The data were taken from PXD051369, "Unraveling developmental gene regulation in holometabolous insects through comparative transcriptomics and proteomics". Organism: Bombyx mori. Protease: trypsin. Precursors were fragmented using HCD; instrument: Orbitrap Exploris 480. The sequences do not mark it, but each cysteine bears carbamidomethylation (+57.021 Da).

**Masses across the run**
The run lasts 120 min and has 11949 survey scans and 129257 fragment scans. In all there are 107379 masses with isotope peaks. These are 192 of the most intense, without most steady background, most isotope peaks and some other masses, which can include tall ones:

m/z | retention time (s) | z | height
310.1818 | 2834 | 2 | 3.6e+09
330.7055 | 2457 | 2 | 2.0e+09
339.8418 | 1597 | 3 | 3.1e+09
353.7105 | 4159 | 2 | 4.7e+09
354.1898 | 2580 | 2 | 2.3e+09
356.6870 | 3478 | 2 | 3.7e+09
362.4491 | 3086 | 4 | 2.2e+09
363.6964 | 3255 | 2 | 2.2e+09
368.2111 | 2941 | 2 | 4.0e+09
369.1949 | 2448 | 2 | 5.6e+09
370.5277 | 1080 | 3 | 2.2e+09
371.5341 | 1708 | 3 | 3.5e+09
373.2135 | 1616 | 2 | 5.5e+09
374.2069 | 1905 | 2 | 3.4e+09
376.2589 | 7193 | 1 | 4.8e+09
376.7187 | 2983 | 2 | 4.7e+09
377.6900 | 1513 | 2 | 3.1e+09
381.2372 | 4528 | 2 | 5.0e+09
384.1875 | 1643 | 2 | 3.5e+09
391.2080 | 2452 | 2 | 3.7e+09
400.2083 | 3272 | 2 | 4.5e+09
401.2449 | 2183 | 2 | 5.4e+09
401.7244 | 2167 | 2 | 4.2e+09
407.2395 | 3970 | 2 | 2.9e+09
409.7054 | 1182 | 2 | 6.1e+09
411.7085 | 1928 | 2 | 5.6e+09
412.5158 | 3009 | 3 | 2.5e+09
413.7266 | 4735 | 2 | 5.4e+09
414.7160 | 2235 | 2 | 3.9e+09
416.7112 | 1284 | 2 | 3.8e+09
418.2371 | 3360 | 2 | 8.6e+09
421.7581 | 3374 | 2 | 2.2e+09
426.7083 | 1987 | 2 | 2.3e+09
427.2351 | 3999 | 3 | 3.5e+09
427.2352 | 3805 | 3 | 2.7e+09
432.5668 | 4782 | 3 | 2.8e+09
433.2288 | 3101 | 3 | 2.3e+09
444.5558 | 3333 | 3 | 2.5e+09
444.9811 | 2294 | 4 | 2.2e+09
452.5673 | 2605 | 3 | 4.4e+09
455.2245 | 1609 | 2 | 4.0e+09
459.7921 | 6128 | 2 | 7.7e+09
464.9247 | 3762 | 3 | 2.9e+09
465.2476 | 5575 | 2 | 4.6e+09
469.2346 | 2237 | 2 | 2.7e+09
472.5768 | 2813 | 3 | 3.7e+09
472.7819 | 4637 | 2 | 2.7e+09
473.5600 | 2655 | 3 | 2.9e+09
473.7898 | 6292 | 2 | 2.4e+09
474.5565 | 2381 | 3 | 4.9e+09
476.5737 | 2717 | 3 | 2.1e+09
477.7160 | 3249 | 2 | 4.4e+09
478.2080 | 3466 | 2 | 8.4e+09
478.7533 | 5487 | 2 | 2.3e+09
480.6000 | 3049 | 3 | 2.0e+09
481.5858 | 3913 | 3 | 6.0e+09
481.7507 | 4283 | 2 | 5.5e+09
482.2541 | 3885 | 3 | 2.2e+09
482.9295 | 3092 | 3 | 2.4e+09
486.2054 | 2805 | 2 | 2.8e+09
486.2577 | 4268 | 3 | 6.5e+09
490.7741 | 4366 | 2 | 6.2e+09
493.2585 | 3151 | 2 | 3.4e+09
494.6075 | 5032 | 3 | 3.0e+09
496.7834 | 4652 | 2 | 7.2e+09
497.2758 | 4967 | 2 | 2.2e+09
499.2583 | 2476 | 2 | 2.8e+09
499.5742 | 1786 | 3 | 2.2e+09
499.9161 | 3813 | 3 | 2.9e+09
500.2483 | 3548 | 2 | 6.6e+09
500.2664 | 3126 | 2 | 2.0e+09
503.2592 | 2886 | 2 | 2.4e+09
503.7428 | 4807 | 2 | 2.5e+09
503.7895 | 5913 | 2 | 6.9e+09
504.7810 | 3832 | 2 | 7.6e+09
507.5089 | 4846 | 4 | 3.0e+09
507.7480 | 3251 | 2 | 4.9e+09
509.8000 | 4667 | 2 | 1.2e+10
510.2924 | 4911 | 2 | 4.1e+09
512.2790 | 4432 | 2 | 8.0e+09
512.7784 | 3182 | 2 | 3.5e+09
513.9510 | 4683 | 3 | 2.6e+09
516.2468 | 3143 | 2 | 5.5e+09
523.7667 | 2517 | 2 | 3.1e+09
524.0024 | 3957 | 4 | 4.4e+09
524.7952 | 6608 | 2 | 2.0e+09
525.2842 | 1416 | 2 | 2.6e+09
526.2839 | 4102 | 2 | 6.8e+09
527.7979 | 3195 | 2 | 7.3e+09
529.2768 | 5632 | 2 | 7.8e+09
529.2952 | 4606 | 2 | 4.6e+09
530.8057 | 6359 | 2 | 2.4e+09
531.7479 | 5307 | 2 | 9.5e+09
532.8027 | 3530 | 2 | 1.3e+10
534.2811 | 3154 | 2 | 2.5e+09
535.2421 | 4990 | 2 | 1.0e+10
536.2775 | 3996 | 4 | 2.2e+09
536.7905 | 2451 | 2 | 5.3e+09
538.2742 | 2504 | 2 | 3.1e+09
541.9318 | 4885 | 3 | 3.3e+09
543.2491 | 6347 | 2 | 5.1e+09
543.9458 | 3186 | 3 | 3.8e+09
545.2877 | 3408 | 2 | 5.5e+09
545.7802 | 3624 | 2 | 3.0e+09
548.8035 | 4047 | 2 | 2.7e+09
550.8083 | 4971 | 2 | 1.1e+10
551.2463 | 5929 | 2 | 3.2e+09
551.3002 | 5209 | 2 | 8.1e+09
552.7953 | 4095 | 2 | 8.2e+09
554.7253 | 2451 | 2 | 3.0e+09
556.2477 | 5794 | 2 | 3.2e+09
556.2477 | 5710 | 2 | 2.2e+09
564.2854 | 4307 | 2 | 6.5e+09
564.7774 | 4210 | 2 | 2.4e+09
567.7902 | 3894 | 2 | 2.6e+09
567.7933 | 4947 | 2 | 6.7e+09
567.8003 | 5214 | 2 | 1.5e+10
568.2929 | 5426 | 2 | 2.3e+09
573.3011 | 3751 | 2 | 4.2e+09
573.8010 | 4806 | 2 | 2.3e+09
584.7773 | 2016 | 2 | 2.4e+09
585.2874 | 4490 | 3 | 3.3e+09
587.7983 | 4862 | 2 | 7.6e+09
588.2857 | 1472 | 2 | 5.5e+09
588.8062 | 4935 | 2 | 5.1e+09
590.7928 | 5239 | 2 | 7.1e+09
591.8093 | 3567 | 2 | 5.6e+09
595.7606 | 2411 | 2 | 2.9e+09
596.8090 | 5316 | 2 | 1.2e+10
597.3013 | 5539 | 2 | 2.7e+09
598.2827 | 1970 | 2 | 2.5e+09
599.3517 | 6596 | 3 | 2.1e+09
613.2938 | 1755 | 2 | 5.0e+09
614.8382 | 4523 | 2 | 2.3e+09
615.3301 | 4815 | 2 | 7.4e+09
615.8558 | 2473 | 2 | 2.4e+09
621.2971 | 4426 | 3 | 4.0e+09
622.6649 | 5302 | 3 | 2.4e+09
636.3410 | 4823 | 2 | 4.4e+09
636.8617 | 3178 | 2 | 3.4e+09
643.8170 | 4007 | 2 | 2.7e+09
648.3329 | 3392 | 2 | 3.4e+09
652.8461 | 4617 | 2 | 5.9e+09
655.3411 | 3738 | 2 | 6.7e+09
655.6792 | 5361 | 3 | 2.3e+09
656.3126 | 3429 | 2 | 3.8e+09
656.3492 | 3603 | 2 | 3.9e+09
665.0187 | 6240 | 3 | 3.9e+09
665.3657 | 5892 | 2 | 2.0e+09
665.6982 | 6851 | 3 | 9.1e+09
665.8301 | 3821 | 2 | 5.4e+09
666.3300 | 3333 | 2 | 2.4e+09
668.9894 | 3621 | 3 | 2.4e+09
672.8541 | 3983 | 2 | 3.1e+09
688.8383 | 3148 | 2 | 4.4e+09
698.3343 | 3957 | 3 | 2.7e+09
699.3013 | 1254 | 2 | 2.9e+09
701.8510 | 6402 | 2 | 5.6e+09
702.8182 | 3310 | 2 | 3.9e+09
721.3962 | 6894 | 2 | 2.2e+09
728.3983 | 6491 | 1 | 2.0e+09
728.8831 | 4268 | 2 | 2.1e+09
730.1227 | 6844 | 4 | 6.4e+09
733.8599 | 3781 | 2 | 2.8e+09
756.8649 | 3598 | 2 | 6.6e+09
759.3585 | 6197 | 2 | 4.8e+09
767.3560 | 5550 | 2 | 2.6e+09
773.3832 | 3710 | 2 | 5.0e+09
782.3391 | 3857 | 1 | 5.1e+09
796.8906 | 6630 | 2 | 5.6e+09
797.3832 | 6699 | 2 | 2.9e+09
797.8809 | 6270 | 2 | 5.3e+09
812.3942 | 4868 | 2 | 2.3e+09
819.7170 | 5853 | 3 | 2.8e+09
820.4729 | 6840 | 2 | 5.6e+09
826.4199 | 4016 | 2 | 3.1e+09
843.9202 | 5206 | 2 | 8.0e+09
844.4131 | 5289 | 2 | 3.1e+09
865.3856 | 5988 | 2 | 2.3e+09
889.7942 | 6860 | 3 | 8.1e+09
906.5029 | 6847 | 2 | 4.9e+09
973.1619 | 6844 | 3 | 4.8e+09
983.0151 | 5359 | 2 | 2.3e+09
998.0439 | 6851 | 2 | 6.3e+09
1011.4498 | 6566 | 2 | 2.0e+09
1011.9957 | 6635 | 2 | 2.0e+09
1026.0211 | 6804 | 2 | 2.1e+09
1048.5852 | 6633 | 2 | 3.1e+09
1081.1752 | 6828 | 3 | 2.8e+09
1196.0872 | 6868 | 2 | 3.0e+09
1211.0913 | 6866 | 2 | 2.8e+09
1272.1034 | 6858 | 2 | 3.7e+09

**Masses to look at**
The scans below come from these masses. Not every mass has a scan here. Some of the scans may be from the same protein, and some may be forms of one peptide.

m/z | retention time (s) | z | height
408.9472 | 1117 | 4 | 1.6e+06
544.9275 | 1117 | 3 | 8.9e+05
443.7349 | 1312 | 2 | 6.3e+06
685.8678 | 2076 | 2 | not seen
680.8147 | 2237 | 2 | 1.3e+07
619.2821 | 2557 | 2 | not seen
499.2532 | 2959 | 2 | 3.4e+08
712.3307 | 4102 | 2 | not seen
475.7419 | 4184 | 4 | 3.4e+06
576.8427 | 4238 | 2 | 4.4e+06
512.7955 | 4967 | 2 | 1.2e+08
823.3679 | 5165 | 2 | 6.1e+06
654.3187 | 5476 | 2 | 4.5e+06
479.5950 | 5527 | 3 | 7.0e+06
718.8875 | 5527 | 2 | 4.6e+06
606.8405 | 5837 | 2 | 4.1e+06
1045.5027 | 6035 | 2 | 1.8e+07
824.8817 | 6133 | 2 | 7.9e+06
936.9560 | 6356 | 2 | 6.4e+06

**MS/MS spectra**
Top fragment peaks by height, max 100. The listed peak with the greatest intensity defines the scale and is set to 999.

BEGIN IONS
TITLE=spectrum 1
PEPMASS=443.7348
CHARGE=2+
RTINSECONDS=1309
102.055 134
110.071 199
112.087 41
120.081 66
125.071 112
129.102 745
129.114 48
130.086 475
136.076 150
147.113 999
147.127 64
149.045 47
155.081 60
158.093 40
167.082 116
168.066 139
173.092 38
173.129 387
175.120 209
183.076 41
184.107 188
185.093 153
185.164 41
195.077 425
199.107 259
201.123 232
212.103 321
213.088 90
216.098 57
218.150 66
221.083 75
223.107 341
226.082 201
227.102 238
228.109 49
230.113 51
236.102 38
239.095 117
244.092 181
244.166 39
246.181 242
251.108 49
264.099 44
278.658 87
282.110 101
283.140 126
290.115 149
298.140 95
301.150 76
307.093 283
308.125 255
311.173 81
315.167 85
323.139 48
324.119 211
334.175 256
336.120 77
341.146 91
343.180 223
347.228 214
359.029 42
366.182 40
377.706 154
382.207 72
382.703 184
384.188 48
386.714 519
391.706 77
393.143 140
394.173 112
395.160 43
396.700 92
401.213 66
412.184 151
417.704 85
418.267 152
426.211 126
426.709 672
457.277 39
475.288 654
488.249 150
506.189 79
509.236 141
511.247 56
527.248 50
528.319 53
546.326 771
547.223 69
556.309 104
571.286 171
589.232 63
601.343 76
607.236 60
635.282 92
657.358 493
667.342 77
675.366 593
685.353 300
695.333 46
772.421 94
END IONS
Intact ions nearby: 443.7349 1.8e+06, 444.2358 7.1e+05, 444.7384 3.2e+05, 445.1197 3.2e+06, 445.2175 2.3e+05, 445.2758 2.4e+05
Possible peptides:
* NPEAGATVK, 0.99
Source protein: RRM domain-containing protein (A0A8R2LUT6)
Ion assignments: 102.055 (immonium E), 129.102 (y1-H2O), 130.086 (y1-NH3), 147.113 (y1), 155.081 (internal-AT-H2O), 173.092 (internal-AT), 184.107 (a2), 195.077 (b2-NH3), 199.107 (internal-PE-CO), 201.123 (y4-NH3^2), 212.103 (b2), 227.102 (internal-PE), 230.113 (internal-GAT), 246.181 (y2), 298.140 (internal-PEA), 301.150 (internal-AGAT), 323.139 (b3-H2O), 324.119 (b3-NH3), 341.146 (b3), 347.228 (y3), 377.706 (y8-H2O^2), 384.188 (a4), 386.714 (y8^2), 394.173 (b4-H2O), 395.160 (b4-NH3), 412.184 (b4), 418.267 (y4), 457.277 (y5-H2O), 475.288 (y5), 527.248 (internal-PEAGAT), 528.319 (y6-H2O), 546.326 (y6), 657.358 (y7-H2O), 675.366 (y7), 772.421 (y8)

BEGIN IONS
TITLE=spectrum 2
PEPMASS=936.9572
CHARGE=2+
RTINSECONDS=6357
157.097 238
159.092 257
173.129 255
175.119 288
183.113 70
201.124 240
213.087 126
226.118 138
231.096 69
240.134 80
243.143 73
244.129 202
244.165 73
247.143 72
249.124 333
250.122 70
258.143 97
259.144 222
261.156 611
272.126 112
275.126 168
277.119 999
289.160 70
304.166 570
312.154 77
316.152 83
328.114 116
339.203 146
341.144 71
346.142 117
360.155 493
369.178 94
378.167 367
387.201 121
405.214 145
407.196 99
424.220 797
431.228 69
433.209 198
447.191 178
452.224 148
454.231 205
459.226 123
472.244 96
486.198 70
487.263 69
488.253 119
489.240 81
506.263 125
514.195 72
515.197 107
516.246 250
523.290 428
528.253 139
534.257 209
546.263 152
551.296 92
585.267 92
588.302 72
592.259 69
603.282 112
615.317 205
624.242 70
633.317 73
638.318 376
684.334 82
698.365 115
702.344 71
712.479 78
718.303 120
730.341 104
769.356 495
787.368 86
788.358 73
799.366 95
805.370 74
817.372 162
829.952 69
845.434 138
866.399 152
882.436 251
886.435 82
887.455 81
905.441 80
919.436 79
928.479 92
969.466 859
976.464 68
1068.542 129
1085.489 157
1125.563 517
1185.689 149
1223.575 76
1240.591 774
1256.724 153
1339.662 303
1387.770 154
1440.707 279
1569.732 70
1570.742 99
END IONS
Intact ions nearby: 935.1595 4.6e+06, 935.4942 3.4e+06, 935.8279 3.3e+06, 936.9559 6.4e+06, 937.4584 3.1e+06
Possible peptides:
* GVFETVDGVSIMDVYNK, 0.99
Source protein: Multi-binding protein (BmMBP, Q0KKW8)
Ion assignments: 157.097 (b2), 173.129 (internal-TV-CO), 183.113 (internal-TV-H2O), 201.124 (internal-TV), 213.087 (internal-ET-H2O), 231.096 (internal-ET), 244.129 (y2-NH3), 247.143 (internal-VF), 249.124 (internal-FE-CO), 261.156 (y2), 272.126 (internal-VDG), 277.119 (internal-FE), 304.166 (b3), 316.152 (internal-TVD), 346.142 (internal-MDV), 360.155 (internal-FET-H2O), 378.167 (internal-FET), 405.214 (a4), 407.196 (y3-NH3), 424.220 (y3), 433.209 (b4), 447.191 (internal-SIMD), 459.226 (internal-IMDV), 506.263 (y4-NH3), 516.246 (b5-H2O), 523.290 (y4), 534.257 (b5), 615.317 (b6-H2O), 638.318 (y5), 730.341 (b7-H2O), 769.356 (y6), 787.368 (b8-H2O), 805.370 (b8), 882.436 (y7), 886.435 (b9-H2O), 969.466 (y8), 1068.542 (y9), 1125.563 (y10), 1223.575 (y11-NH3), 1240.591 (y11), 1339.662 (y12), 1440.707 (y13)

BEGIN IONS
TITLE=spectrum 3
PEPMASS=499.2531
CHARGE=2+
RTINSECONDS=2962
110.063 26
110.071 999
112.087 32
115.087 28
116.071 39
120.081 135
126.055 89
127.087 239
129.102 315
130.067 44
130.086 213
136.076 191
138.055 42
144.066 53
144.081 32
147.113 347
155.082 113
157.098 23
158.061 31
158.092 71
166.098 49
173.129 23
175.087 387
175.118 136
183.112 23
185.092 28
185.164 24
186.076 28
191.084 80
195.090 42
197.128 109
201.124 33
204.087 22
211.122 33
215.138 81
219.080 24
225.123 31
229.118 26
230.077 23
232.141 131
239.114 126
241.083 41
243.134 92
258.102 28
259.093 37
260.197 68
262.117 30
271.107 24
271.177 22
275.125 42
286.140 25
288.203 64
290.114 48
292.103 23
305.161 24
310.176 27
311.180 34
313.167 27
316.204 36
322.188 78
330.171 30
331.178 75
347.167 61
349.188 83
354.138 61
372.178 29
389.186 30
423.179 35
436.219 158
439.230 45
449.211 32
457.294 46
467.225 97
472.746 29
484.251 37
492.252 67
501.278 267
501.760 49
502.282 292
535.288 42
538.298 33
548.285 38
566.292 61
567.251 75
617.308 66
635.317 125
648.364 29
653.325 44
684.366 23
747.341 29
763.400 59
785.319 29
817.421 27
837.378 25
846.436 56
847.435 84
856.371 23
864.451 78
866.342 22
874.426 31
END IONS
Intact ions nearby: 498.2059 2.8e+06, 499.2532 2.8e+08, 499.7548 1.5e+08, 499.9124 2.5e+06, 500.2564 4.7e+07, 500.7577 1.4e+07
Possible peptides: unknown

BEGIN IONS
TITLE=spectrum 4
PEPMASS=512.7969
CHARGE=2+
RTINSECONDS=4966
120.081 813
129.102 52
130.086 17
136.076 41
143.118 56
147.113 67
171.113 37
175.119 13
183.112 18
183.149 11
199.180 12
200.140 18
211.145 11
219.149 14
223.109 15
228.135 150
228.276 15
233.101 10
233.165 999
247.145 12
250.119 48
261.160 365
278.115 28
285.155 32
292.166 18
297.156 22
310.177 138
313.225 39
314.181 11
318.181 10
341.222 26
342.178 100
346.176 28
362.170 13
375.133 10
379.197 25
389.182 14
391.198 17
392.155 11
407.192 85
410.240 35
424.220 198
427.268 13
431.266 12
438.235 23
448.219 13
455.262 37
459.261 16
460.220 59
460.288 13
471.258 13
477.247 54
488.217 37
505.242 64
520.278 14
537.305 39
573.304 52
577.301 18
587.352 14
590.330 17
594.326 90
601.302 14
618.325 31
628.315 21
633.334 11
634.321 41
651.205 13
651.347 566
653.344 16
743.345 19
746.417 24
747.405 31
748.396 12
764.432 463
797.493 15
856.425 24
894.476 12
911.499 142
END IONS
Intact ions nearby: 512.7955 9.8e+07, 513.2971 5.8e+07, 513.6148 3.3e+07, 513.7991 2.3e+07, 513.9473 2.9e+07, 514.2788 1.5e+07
Possible peptides:
* IFIGGLNYK, 0.99
Source protein: RRM domain-containing protein (A0A8R2LUT6)
Ion assignments: 120.081 (immonium F), 129.102 (y1-H2O), 130.086 (y1-NH3), 136.076 (immonium Y), 143.118 (internal-IG-CO), 147.113 (y1), 171.113 (internal-IG), 200.140 (internal-LN-CO), 228.135 (internal-LN), 233.165 (a2), 250.119 (internal-NY-CO), 261.160 (b2), 278.115 (internal-NY), 285.155 (internal-GLN), 292.166 (y2-H2O), 310.177 (y2), 318.181 (internal-FIG), 341.222 (internal-IGGL), 342.178 (internal-GGLN), 391.198 (internal-LNY), 407.192 (y3-NH3), 424.220 (y3), 431.266 (b4), 448.219 (internal-GLNY), 520.278 (y4-NH3), 537.305 (y4), 577.301 (y5-NH3), 594.326 (y5), 634.321 (y6-NH3), 651.347 (y6), 747.405 (y7-NH3), 764.432 (y7), 894.476 (y8-NH3), 911.499 (y8)

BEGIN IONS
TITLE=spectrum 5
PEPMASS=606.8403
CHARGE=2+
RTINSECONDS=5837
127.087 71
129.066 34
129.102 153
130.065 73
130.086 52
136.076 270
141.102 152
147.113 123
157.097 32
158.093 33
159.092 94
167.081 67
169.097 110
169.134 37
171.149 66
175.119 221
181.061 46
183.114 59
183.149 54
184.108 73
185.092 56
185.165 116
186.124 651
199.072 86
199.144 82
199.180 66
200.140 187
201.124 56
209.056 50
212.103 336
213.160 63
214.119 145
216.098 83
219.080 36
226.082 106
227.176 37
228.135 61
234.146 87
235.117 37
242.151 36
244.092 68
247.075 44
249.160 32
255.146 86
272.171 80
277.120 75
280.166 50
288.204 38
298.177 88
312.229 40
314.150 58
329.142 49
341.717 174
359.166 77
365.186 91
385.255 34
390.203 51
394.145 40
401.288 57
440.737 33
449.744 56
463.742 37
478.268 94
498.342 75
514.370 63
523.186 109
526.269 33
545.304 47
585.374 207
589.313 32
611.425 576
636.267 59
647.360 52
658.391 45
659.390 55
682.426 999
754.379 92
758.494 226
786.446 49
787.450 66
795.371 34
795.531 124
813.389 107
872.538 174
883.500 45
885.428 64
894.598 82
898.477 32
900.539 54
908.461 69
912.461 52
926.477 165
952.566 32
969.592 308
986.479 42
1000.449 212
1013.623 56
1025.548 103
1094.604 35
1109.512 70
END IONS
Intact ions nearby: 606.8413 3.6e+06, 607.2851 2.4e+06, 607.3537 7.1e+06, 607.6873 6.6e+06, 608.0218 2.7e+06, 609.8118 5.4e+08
Possible peptides:
* ENPNFPILIR, 0.99
Source protein: NADH dehydrogenase [ubiquinone] 1 alpha subcomplex subunit 2 (693085, Q2F672)
Ion assignments: 158.093 (y1-NH3), 175.119 (y1), 216.098 (a2), 226.082 (b2-H2O), 244.092 (b2), 288.204 (y2), 401.288 (y3), 514.370 (y4), 611.425 (y5), 758.494 (y6), 795.371 (b7-NH3), 872.538 (y7), 908.461 (b8-NH3), 952.566 (y8-NH3), 969.592 (y8)
Probably co-isolated: NVDMFELMSK, 2+, precursor 607.28. Ions: 147.113 (y1), 214.119 (b2), 234.146 (y2), 365.186 (y3), 478.268 (y4), 754.379 (y6), 885.428 (y7), 1000.449 (y8)

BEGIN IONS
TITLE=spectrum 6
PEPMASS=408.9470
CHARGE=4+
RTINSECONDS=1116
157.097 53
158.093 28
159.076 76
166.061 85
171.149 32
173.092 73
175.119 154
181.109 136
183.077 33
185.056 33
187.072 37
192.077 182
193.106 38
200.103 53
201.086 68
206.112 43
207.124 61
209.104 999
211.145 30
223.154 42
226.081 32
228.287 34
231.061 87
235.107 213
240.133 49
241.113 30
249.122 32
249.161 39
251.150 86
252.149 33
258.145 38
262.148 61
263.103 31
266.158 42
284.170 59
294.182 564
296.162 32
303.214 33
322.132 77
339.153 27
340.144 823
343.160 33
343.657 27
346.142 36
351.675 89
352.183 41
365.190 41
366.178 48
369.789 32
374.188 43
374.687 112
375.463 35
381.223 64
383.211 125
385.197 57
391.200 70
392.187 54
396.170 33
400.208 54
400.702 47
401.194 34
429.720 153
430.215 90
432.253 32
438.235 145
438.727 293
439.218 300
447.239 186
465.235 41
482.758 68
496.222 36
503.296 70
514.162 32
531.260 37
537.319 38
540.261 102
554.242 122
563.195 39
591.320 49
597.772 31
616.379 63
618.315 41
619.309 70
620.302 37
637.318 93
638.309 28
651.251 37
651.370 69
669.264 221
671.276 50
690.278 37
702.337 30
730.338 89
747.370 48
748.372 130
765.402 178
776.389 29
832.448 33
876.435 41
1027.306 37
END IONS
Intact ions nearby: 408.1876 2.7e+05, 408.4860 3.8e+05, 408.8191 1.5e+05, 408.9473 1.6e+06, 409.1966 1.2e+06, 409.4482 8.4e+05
Possible peptides:
* AHMVDDAQNNRPHK, 0.99
Source protein: RRM domain-containing protein (A0A8R2LUT6)
Ion assignments: 159.076 (internal-DA-CO), 181.109 (a2), 187.072 (internal-DA), 200.103 (internal-AQ), 209.104 (b2), 231.061 (internal-DD), 284.170 (y2), 322.132 (b3-H2O), 340.144 (b3), 346.142 (internal-MVD), 381.223 (y3), 383.211 (y6^2), 385.197 (internal-NNR), 438.727 (y7-NH3^2), 439.218 (b4), 447.239 (y7^2), 482.758 (y8^2), 496.222 (b13^3), 531.260 (y9-H2O^2), 537.319 (y4), 540.261 (y9^2), 554.242 (b5), 638.309 (y11-H2O^2), 651.251 (b6-H2O), 651.370 (y5), 669.264 (b6), 748.372 (y6-NH3), 765.402 (y6), 876.435 (y7-NH3)

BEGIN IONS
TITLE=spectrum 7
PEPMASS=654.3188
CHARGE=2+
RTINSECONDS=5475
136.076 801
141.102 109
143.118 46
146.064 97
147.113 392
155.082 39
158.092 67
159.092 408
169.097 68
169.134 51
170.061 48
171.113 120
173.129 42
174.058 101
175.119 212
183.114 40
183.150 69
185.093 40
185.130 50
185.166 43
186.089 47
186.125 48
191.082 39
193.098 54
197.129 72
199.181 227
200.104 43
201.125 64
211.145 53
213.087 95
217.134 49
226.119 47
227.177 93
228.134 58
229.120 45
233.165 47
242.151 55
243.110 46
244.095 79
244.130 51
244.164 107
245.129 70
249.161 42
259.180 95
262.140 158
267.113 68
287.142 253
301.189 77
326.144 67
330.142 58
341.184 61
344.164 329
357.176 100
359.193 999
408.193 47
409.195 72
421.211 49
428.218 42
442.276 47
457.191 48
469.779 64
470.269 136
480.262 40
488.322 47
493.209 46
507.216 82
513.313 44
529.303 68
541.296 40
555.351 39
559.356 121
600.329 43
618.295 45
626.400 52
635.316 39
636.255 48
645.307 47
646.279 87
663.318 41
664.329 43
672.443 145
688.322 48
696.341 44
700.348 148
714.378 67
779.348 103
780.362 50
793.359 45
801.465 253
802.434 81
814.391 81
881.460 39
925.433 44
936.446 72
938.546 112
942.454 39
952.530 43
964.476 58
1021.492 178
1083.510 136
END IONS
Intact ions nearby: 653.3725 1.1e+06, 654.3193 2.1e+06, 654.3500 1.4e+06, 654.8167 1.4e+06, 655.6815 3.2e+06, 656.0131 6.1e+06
Possible peptides:
* (+42.01)-MLGYSNAGIPDK, 0.99
Source protein: Peptidyl-prolyl cis-trans isomerase (733108, Q1HQ20)
Ion assignments: 136.076 (immonium Y), 146.064 (a1), 147.113 (y1), 174.058 (b1), 242.151 (internal-AGI), 243.110 (internal-NAG), 244.130 (y2-H2O), 262.140 (y2), 287.142 (b2), 330.142 (internal-SNAG), 341.184 (y3-H2O), 344.164 (b3), 359.193 (y3), 421.211 (internal-LGYS), 529.303 (y5), 600.329 (y6), 645.307 (p-H2O^2), 714.378 (y7), 779.348 (b7), 964.476 (y9), 1021.492 (y10)

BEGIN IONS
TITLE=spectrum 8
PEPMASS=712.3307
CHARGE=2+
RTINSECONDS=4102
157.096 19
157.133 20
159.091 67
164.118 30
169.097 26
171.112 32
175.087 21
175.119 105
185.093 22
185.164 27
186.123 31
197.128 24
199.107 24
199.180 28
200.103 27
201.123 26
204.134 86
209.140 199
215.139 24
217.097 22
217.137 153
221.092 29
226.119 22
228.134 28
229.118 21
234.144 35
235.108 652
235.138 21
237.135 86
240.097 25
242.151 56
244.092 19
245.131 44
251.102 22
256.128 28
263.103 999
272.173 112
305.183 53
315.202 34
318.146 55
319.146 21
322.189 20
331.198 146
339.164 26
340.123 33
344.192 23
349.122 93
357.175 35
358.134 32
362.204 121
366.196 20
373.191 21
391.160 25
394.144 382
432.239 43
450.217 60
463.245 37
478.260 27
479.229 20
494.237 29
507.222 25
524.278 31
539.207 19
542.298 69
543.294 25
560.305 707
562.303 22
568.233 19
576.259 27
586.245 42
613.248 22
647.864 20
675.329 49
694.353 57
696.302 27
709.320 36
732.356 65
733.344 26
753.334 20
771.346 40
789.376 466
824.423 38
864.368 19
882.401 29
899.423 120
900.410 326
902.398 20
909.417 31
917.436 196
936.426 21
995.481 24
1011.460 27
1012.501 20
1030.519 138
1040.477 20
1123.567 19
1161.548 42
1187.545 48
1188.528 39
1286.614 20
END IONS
Possible peptides:
* DFMIQGGDPTGTGK, 0.99
Source protein: Peptidyl-prolyl cis-trans isomerase (733108, Q1HQ20)
Ion assignments: 171.112 (internal-PT-CO), 186.123 (y2-H2O), 199.107 (internal-PT), 204.134 (y2), 217.137 (internal-MI-CO), 235.108 (a2), 242.151 (internal-IQ), 245.131 (internal-MI), 256.128 (internal-PTG), 263.103 (b2), 305.183 (y3), 344.192 (y4-H2O), 357.175 (internal-PTGT), 358.134 (internal-QGGD), 362.204 (y4), 373.191 (internal-MIQ), 394.144 (b3), 450.217 (y10-H2O^2), 542.298 (y6-H2O), 560.305 (y6), 675.329 (y7), 732.356 (y8), 789.376 (y9), 899.423 (y10-H2O), 900.410 (y10-NH3), 917.436 (y10), 1012.501 (y11-H2O), 1030.519 (y11), 1161.548 (y12)

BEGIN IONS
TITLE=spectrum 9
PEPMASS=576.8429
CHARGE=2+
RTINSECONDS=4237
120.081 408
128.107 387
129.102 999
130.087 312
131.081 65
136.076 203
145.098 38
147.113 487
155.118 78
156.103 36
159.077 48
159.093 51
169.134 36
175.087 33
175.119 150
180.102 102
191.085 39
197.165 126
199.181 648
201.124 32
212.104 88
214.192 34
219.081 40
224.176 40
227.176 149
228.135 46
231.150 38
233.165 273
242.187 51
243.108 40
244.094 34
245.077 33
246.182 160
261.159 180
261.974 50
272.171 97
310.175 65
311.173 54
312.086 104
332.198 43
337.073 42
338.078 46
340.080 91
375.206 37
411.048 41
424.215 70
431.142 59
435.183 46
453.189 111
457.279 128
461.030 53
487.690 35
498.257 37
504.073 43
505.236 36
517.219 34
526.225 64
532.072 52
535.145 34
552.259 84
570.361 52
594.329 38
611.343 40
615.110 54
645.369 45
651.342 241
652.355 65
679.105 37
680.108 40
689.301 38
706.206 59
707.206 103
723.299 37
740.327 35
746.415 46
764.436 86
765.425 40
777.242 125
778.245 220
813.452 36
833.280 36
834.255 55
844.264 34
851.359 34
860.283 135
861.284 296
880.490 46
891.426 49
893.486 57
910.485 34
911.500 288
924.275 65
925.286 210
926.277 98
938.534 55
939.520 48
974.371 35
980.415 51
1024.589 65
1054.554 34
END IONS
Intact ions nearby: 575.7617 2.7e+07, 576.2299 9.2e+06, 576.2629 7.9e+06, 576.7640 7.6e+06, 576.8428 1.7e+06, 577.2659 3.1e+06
Against scan 4, this peptide measures about 128.09 Da heavier. Shared peaks include scan 4's y1, y2, y3, y5, y6, y7 and y8.
Possible peptides:
* KIFIGGLNYK, 0.99
Source protein: RRM domain-containing protein (A0A8R2LUT6)
Ion assignments: 120.081 (immonium F), 129.102 (y1-H2O), 130.087 (y1-NH3), 136.076 (immonium Y), 147.113 (y1), 214.192 (a2), 224.176 (b2-H2O), 228.135 (internal-IGG), 242.187 (b2), 310.175 (y2), 375.206 (internal-FIGG), 424.215 (y3), 594.329 (y5), 651.342 (y6), 764.436 (y7), 911.500 (y8), 1024.589 (y9)

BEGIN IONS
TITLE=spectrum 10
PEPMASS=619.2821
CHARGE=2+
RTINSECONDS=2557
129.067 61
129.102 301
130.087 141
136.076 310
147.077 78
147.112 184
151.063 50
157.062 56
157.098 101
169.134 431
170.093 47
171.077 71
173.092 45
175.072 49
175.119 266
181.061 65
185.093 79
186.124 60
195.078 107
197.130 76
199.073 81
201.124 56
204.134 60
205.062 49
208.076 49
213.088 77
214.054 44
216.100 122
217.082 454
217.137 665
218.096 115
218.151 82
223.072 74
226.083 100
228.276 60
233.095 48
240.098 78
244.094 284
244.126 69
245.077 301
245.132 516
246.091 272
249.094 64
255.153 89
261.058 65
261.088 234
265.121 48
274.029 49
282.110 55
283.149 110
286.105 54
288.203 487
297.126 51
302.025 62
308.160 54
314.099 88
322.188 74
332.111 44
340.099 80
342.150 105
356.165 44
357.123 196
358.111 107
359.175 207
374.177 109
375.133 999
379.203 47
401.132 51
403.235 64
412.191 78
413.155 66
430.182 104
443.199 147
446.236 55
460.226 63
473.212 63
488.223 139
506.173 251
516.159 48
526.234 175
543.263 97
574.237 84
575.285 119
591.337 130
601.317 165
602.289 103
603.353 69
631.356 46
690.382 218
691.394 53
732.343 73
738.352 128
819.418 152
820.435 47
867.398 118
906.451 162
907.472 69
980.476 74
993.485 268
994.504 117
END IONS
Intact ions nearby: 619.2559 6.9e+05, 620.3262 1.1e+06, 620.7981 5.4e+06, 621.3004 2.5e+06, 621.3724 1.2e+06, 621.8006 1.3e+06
Possible peptides:
* DESSESTVDIR, 0.99
Source protein: TRUD domain-containing protein (A0A8R2R3N1)
Ion assignments: 175.119 (y1), 217.082 (a2), 245.077 (b2), 288.203 (y2), 314.099 (b3-H2O), 332.111 (b3), 401.132 (b4-H2O), 403.235 (y3), 603.353 (y5), 690.382 (y6), 819.418 (y7), 906.451 (y8), 993.485 (y9)

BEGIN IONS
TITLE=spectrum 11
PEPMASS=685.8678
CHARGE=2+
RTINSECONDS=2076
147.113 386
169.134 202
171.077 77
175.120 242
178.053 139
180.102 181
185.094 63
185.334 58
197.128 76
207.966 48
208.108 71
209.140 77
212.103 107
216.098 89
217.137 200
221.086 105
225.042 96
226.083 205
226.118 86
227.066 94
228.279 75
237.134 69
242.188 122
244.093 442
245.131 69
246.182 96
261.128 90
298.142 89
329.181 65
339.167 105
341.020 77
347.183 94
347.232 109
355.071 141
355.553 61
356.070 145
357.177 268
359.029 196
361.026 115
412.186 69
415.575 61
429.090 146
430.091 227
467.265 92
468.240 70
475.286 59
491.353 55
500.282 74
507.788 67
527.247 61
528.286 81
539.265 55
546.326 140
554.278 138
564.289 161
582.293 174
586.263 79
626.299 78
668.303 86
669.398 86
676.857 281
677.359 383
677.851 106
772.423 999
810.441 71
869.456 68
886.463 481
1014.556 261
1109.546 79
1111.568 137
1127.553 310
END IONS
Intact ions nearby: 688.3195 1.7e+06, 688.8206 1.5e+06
Compared with scan 1, this peptide measures about 484.27 Da heavier. Shared peaks include scan 1's y1, y2, y3, y5, y6 and y8.
Possible peptides:
* QDIKNPEAGATVK, 0.99
Source protein: RRM domain-containing protein (A0A8R2LUT6)
Ion assignments: 147.113 (y1), 212.103 (internal-NP), 216.098 (a2), 226.083 (b2-H2O), 227.066 (b2-NH3), 242.188 (internal-IK), 244.093 (b2), 246.182 (y2), 298.142 (internal-PEA), 329.181 (a3), 339.167 (b3-H2O), 347.232 (y3), 357.177 (b3), 412.186 (internal-NPEA), 467.265 (b4-H2O), 475.286 (y5), 507.788 (y10^2), 527.247 (internal-PEAGAT), 546.326 (y6), 554.278 (b11-H2O^2), 582.293 (b5-NH3), 676.857 (p-H2O^2), 677.359 (p-NH3^2), 772.423 (y8), 886.463 (y9), 1014.556 (y10)

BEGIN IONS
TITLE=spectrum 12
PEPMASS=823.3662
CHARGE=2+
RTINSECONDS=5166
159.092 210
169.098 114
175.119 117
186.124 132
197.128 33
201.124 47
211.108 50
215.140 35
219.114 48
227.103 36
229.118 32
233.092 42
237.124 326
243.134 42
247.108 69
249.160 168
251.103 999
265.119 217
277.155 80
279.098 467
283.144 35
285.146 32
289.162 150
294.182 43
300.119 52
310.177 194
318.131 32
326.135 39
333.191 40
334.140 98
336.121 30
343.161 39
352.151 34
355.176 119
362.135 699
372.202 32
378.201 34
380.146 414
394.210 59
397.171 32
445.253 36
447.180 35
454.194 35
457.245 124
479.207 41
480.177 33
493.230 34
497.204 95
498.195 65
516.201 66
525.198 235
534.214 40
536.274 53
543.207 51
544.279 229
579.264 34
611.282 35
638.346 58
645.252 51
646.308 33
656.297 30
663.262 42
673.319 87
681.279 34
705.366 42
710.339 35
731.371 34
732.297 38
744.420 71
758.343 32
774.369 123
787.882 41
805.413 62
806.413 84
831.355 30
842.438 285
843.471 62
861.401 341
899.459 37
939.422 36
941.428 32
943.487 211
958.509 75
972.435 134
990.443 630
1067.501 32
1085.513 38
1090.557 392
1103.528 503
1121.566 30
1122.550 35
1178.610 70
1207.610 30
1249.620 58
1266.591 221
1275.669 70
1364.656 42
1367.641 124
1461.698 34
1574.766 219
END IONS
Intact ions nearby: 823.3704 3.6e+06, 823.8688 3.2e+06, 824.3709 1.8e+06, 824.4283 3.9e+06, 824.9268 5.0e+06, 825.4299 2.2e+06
Possible peptides:
* DYTYIESTESFYK, 0.99
Source protein: Multi-binding protein (BmMBP, Q0KKW8)
Ion assignments: 215.140 (internal-IE-CO), 237.124 (internal-YT-CO), 243.134 (internal-IE), 247.108 (internal-YT-H2O), 249.160 (internal-YI-CO), 251.103 (a2), 265.119 (internal-YT), 277.155 (internal-YI), 279.098 (b2), 300.119 (internal-EST-H2O), 310.177 (y2), 318.131 (internal-EST), 352.151 (a3), 362.135 (b3-H2O), 378.201 (internal-TYI), 380.146 (b3), 457.245 (y3), 493.230 (internal-YIES), 525.198 (b4-H2O), 543.207 (b4), 544.279 (y4), 656.297 (b5), 673.319 (y5), 774.369 (y6), 861.401 (y7), 972.435 (y8-H2O), 990.443 (y8), 1085.513 (y9-H2O), 1103.528 (y9), 1266.591 (y10), 1367.641 (y11)

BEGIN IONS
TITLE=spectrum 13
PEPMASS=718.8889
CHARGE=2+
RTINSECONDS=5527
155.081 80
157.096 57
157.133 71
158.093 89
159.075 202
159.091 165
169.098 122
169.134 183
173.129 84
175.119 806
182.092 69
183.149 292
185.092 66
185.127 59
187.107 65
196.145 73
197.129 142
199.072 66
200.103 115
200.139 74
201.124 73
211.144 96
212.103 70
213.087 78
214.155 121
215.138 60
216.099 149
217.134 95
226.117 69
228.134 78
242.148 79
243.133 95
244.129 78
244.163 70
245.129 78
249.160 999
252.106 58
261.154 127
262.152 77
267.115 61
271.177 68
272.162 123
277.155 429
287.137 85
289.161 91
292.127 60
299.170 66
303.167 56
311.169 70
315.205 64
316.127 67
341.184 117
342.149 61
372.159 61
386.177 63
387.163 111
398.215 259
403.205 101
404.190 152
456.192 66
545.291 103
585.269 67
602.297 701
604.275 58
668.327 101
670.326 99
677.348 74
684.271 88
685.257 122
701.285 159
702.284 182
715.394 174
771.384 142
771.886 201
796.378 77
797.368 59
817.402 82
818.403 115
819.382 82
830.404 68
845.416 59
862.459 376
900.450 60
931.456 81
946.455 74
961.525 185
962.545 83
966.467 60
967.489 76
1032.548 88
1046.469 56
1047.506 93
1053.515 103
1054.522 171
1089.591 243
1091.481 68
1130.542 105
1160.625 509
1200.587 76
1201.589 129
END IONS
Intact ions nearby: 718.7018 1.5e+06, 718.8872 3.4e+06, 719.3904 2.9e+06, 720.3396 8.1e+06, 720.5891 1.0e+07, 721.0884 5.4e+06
Possible peptides:
* YLAGAVFLGFHNK, 0.99
Source protein: Multi-binding protein (BmMBP, Q0KKW8)
Ion assignments: 200.103 (internal-AGA), 228.134 (internal-GAV), 244.129 (y2-NH3), 249.160 (a2), 261.154 (y2), 277.155 (b2), 299.170 (internal-AGAV), 398.215 (y3), 545.291 (y4), 585.269 (y5-NH3), 602.297 (y5), 715.394 (y6), 845.416 (y7-NH3), 862.459 (y7), 961.525 (y8), 1032.548 (y9), 1089.591 (y10), 1160.625 (y11)

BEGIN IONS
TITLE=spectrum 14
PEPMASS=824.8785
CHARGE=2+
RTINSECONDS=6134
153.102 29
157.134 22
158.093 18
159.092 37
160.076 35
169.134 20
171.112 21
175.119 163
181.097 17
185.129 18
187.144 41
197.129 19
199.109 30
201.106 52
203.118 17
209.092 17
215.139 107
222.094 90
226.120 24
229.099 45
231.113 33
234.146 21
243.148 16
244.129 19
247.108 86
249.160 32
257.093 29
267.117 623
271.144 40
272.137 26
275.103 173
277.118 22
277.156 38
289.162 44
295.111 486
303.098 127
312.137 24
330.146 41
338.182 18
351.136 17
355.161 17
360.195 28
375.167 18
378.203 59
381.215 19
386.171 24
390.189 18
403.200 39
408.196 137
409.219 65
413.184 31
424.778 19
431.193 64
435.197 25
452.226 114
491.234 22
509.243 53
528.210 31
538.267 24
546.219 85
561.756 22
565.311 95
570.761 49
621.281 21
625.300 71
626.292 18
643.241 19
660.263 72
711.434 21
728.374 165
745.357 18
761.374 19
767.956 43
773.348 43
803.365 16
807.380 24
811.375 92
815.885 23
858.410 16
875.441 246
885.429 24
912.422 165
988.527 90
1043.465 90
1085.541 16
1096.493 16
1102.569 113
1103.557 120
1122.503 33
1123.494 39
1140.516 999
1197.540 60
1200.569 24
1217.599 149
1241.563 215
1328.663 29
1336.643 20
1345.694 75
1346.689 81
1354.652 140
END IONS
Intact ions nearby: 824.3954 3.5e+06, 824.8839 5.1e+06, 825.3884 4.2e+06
Possible peptides:
* MYLTPMTWSEAYR, 0.99
Source protein: Multi-binding protein (BmMBP, Q0KKW8)
Ion assignments: 158.093 (y1-NH3), 159.092 (immonium W), 171.112 (internal-TP-CO), 175.119 (y1), 181.097 (internal-TP-H2O), 187.144 (internal-LT-CO), 197.129 (internal-LT-H2O), 199.109 (internal-TP), 201.106 (internal-PM-CO), 215.139 (internal-LT), 229.099 (internal-PM), 249.160 (internal-YL-CO), 267.117 (a2), 277.156 (internal-YL), 295.111 (b2), 312.137 (internal-TPM-H2O), 330.146 (internal-TPM), 338.182 (y2), 360.195 (internal-YLT-H2O), 375.167 (internal-TWS), 378.203 (internal-YLT), 390.189 (b3-H2O), 408.196 (b3), 409.219 (y3), 491.234 (b4-H2O), 509.243 (b4), 538.267 (y4), 561.756 (y9-H2O^2), 570.761 (y9^2), 621.281 (y10^2), 625.300 (y5), 811.375 (y6), 912.422 (y7), 1043.465 (y8), 1122.503 (y9-H2O), 1123.494 (y9-NH3), 1140.516 (y9), 1241.563 (y10), 1336.643 (y11-H2O), 1354.652 (y11)

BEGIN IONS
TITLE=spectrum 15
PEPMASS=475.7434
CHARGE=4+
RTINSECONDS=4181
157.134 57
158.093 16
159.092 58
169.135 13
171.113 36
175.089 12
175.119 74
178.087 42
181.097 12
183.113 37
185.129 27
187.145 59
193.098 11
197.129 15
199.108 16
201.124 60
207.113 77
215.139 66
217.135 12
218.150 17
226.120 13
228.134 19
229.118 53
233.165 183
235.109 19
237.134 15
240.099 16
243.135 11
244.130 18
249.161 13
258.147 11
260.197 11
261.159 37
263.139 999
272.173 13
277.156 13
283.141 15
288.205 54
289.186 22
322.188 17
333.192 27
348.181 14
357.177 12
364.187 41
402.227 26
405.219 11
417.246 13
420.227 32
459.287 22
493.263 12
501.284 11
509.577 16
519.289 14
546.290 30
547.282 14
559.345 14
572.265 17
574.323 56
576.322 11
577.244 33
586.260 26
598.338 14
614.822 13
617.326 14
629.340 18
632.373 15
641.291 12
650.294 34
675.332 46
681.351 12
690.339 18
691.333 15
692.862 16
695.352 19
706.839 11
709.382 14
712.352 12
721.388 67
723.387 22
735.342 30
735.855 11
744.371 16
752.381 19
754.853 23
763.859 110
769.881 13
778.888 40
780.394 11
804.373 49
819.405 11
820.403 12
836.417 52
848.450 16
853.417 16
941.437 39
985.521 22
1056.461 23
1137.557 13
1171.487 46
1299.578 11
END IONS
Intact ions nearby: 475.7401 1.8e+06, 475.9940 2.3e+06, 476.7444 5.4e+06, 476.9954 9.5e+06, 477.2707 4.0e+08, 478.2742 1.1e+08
Possible peptides:
* LFIGGIKDDHEEEELR, 0.99
Source protein: RRM domain-containing protein (A0A8R2LUT6)
Ion assignments: 158.093 (y1-NH3), 175.119 (y1), 228.134 (internal-IGG), 233.165 (a2), 261.159 (b2), 288.205 (y2), 417.246 (y3), 509.577 (y13^3), 546.290 (y4), 577.244 (y9-H2O^2), 641.291 (y10-H2O^2), 650.294 (y10^2), 675.332 (y5), 706.839 (y11^2), 735.342 (y12^2), 754.853 (y13-H2O^2), 763.859 (y13^2), 804.373 (y6), 820.403 (y14^2), 941.437 (y7), 1056.461 (y8), 1171.487 (y9), 1299.578 (y10)

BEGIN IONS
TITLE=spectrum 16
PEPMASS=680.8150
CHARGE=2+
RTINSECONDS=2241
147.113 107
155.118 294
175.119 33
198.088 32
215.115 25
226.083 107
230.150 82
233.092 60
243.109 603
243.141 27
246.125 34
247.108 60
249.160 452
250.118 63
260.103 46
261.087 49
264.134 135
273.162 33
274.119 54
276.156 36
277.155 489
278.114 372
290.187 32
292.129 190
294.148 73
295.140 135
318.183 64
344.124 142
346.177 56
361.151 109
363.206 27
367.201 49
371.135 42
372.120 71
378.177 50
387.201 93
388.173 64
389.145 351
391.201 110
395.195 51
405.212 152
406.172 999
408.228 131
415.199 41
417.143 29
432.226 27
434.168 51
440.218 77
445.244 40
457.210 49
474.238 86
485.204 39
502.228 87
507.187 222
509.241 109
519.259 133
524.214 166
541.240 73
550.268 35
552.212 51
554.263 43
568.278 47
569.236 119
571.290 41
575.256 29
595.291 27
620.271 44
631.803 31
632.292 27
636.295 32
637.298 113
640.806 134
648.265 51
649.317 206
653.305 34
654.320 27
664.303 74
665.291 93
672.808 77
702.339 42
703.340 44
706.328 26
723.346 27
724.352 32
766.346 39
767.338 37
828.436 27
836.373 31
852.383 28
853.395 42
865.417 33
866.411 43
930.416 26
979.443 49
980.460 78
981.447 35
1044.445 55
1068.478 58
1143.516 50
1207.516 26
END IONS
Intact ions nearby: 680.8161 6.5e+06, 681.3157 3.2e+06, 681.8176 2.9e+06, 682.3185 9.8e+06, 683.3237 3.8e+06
Possible peptides: unidentified

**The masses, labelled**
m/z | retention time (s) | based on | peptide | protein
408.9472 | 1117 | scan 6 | AHMVDDAQNNRPHK | RRM domain-containing protein (A0A8R2LUT6)
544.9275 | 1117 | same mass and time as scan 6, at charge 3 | AHMVDDAQNNRPHK | RRM domain-containing protein (A0A8R2LUT6)
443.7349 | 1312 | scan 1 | NPEAGATVK | RRM domain-containing protein (A0A8R2LUT6)
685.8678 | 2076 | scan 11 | QDIKNPEAGATVK | RRM domain-containing protein (A0A8R2LUT6)
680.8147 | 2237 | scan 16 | unknown | -
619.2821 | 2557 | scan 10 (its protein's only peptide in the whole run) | DESSESTVDIR | TRUD domain-containing protein (A0A8R2R3N1) (rests on one peptide)
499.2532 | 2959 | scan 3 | unknown | -
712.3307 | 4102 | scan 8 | DFMIQGGDPTGTGK | Peptidyl-prolyl cis-trans isomerase (Q1HQ20)
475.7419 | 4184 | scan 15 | LFIGGIKDDHEEEELR | RRM domain-containing protein (A0A8R2LUT6)
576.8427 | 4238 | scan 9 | KIFIGGLNYK | RRM domain-containing protein (A0A8R2LUT6)
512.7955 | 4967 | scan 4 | IFIGGLNYK | RRM domain-containing protein (A0A8R2LUT6)
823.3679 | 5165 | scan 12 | DYTYIESTESFYK | BmMBP
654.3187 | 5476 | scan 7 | (+42.01)-MLGYSNAGIPDK | Peptidyl-prolyl cis-trans isomerase (Q1HQ20)
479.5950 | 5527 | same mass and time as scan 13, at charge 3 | YLAGAVFLGFHNK | BmMBP
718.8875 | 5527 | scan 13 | YLAGAVFLGFHNK | BmMBP
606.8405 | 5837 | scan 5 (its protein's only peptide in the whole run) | ENPNFPILIR | NADH dehydrogenase [ubiquinone] 1 alpha subcomplex subunit 2 (Q2F672) (rests on one peptide)
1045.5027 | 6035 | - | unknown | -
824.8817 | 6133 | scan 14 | MYLTPMTWSEAYR | BmMBP
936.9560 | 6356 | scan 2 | GVFETVDGVSIMDVYNK | BmMBP

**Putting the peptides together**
- Scans 1, 4, 6, 9, 11 and 15: 6 peptides of RRM domain-containing protein (A0A8R2LUT6). These scans cover residues 18-27, 68-81, 96-108 and 110-125 of its 317 residues.
- Scans 2, 12, 13 and 14: 4 peptides of Multi-binding protein (BmMBP, Q0KKW8). These scans cover residues 32-44, 102-118, 188-200 and 237-249 of its 318 residues.
- Scans 7 and 8: 2 peptides of Peptidyl-prolyl cis-trans isomerase (733108, Q1HQ20). These scans cover residues 1-12 and 64-77 of its 171 residues.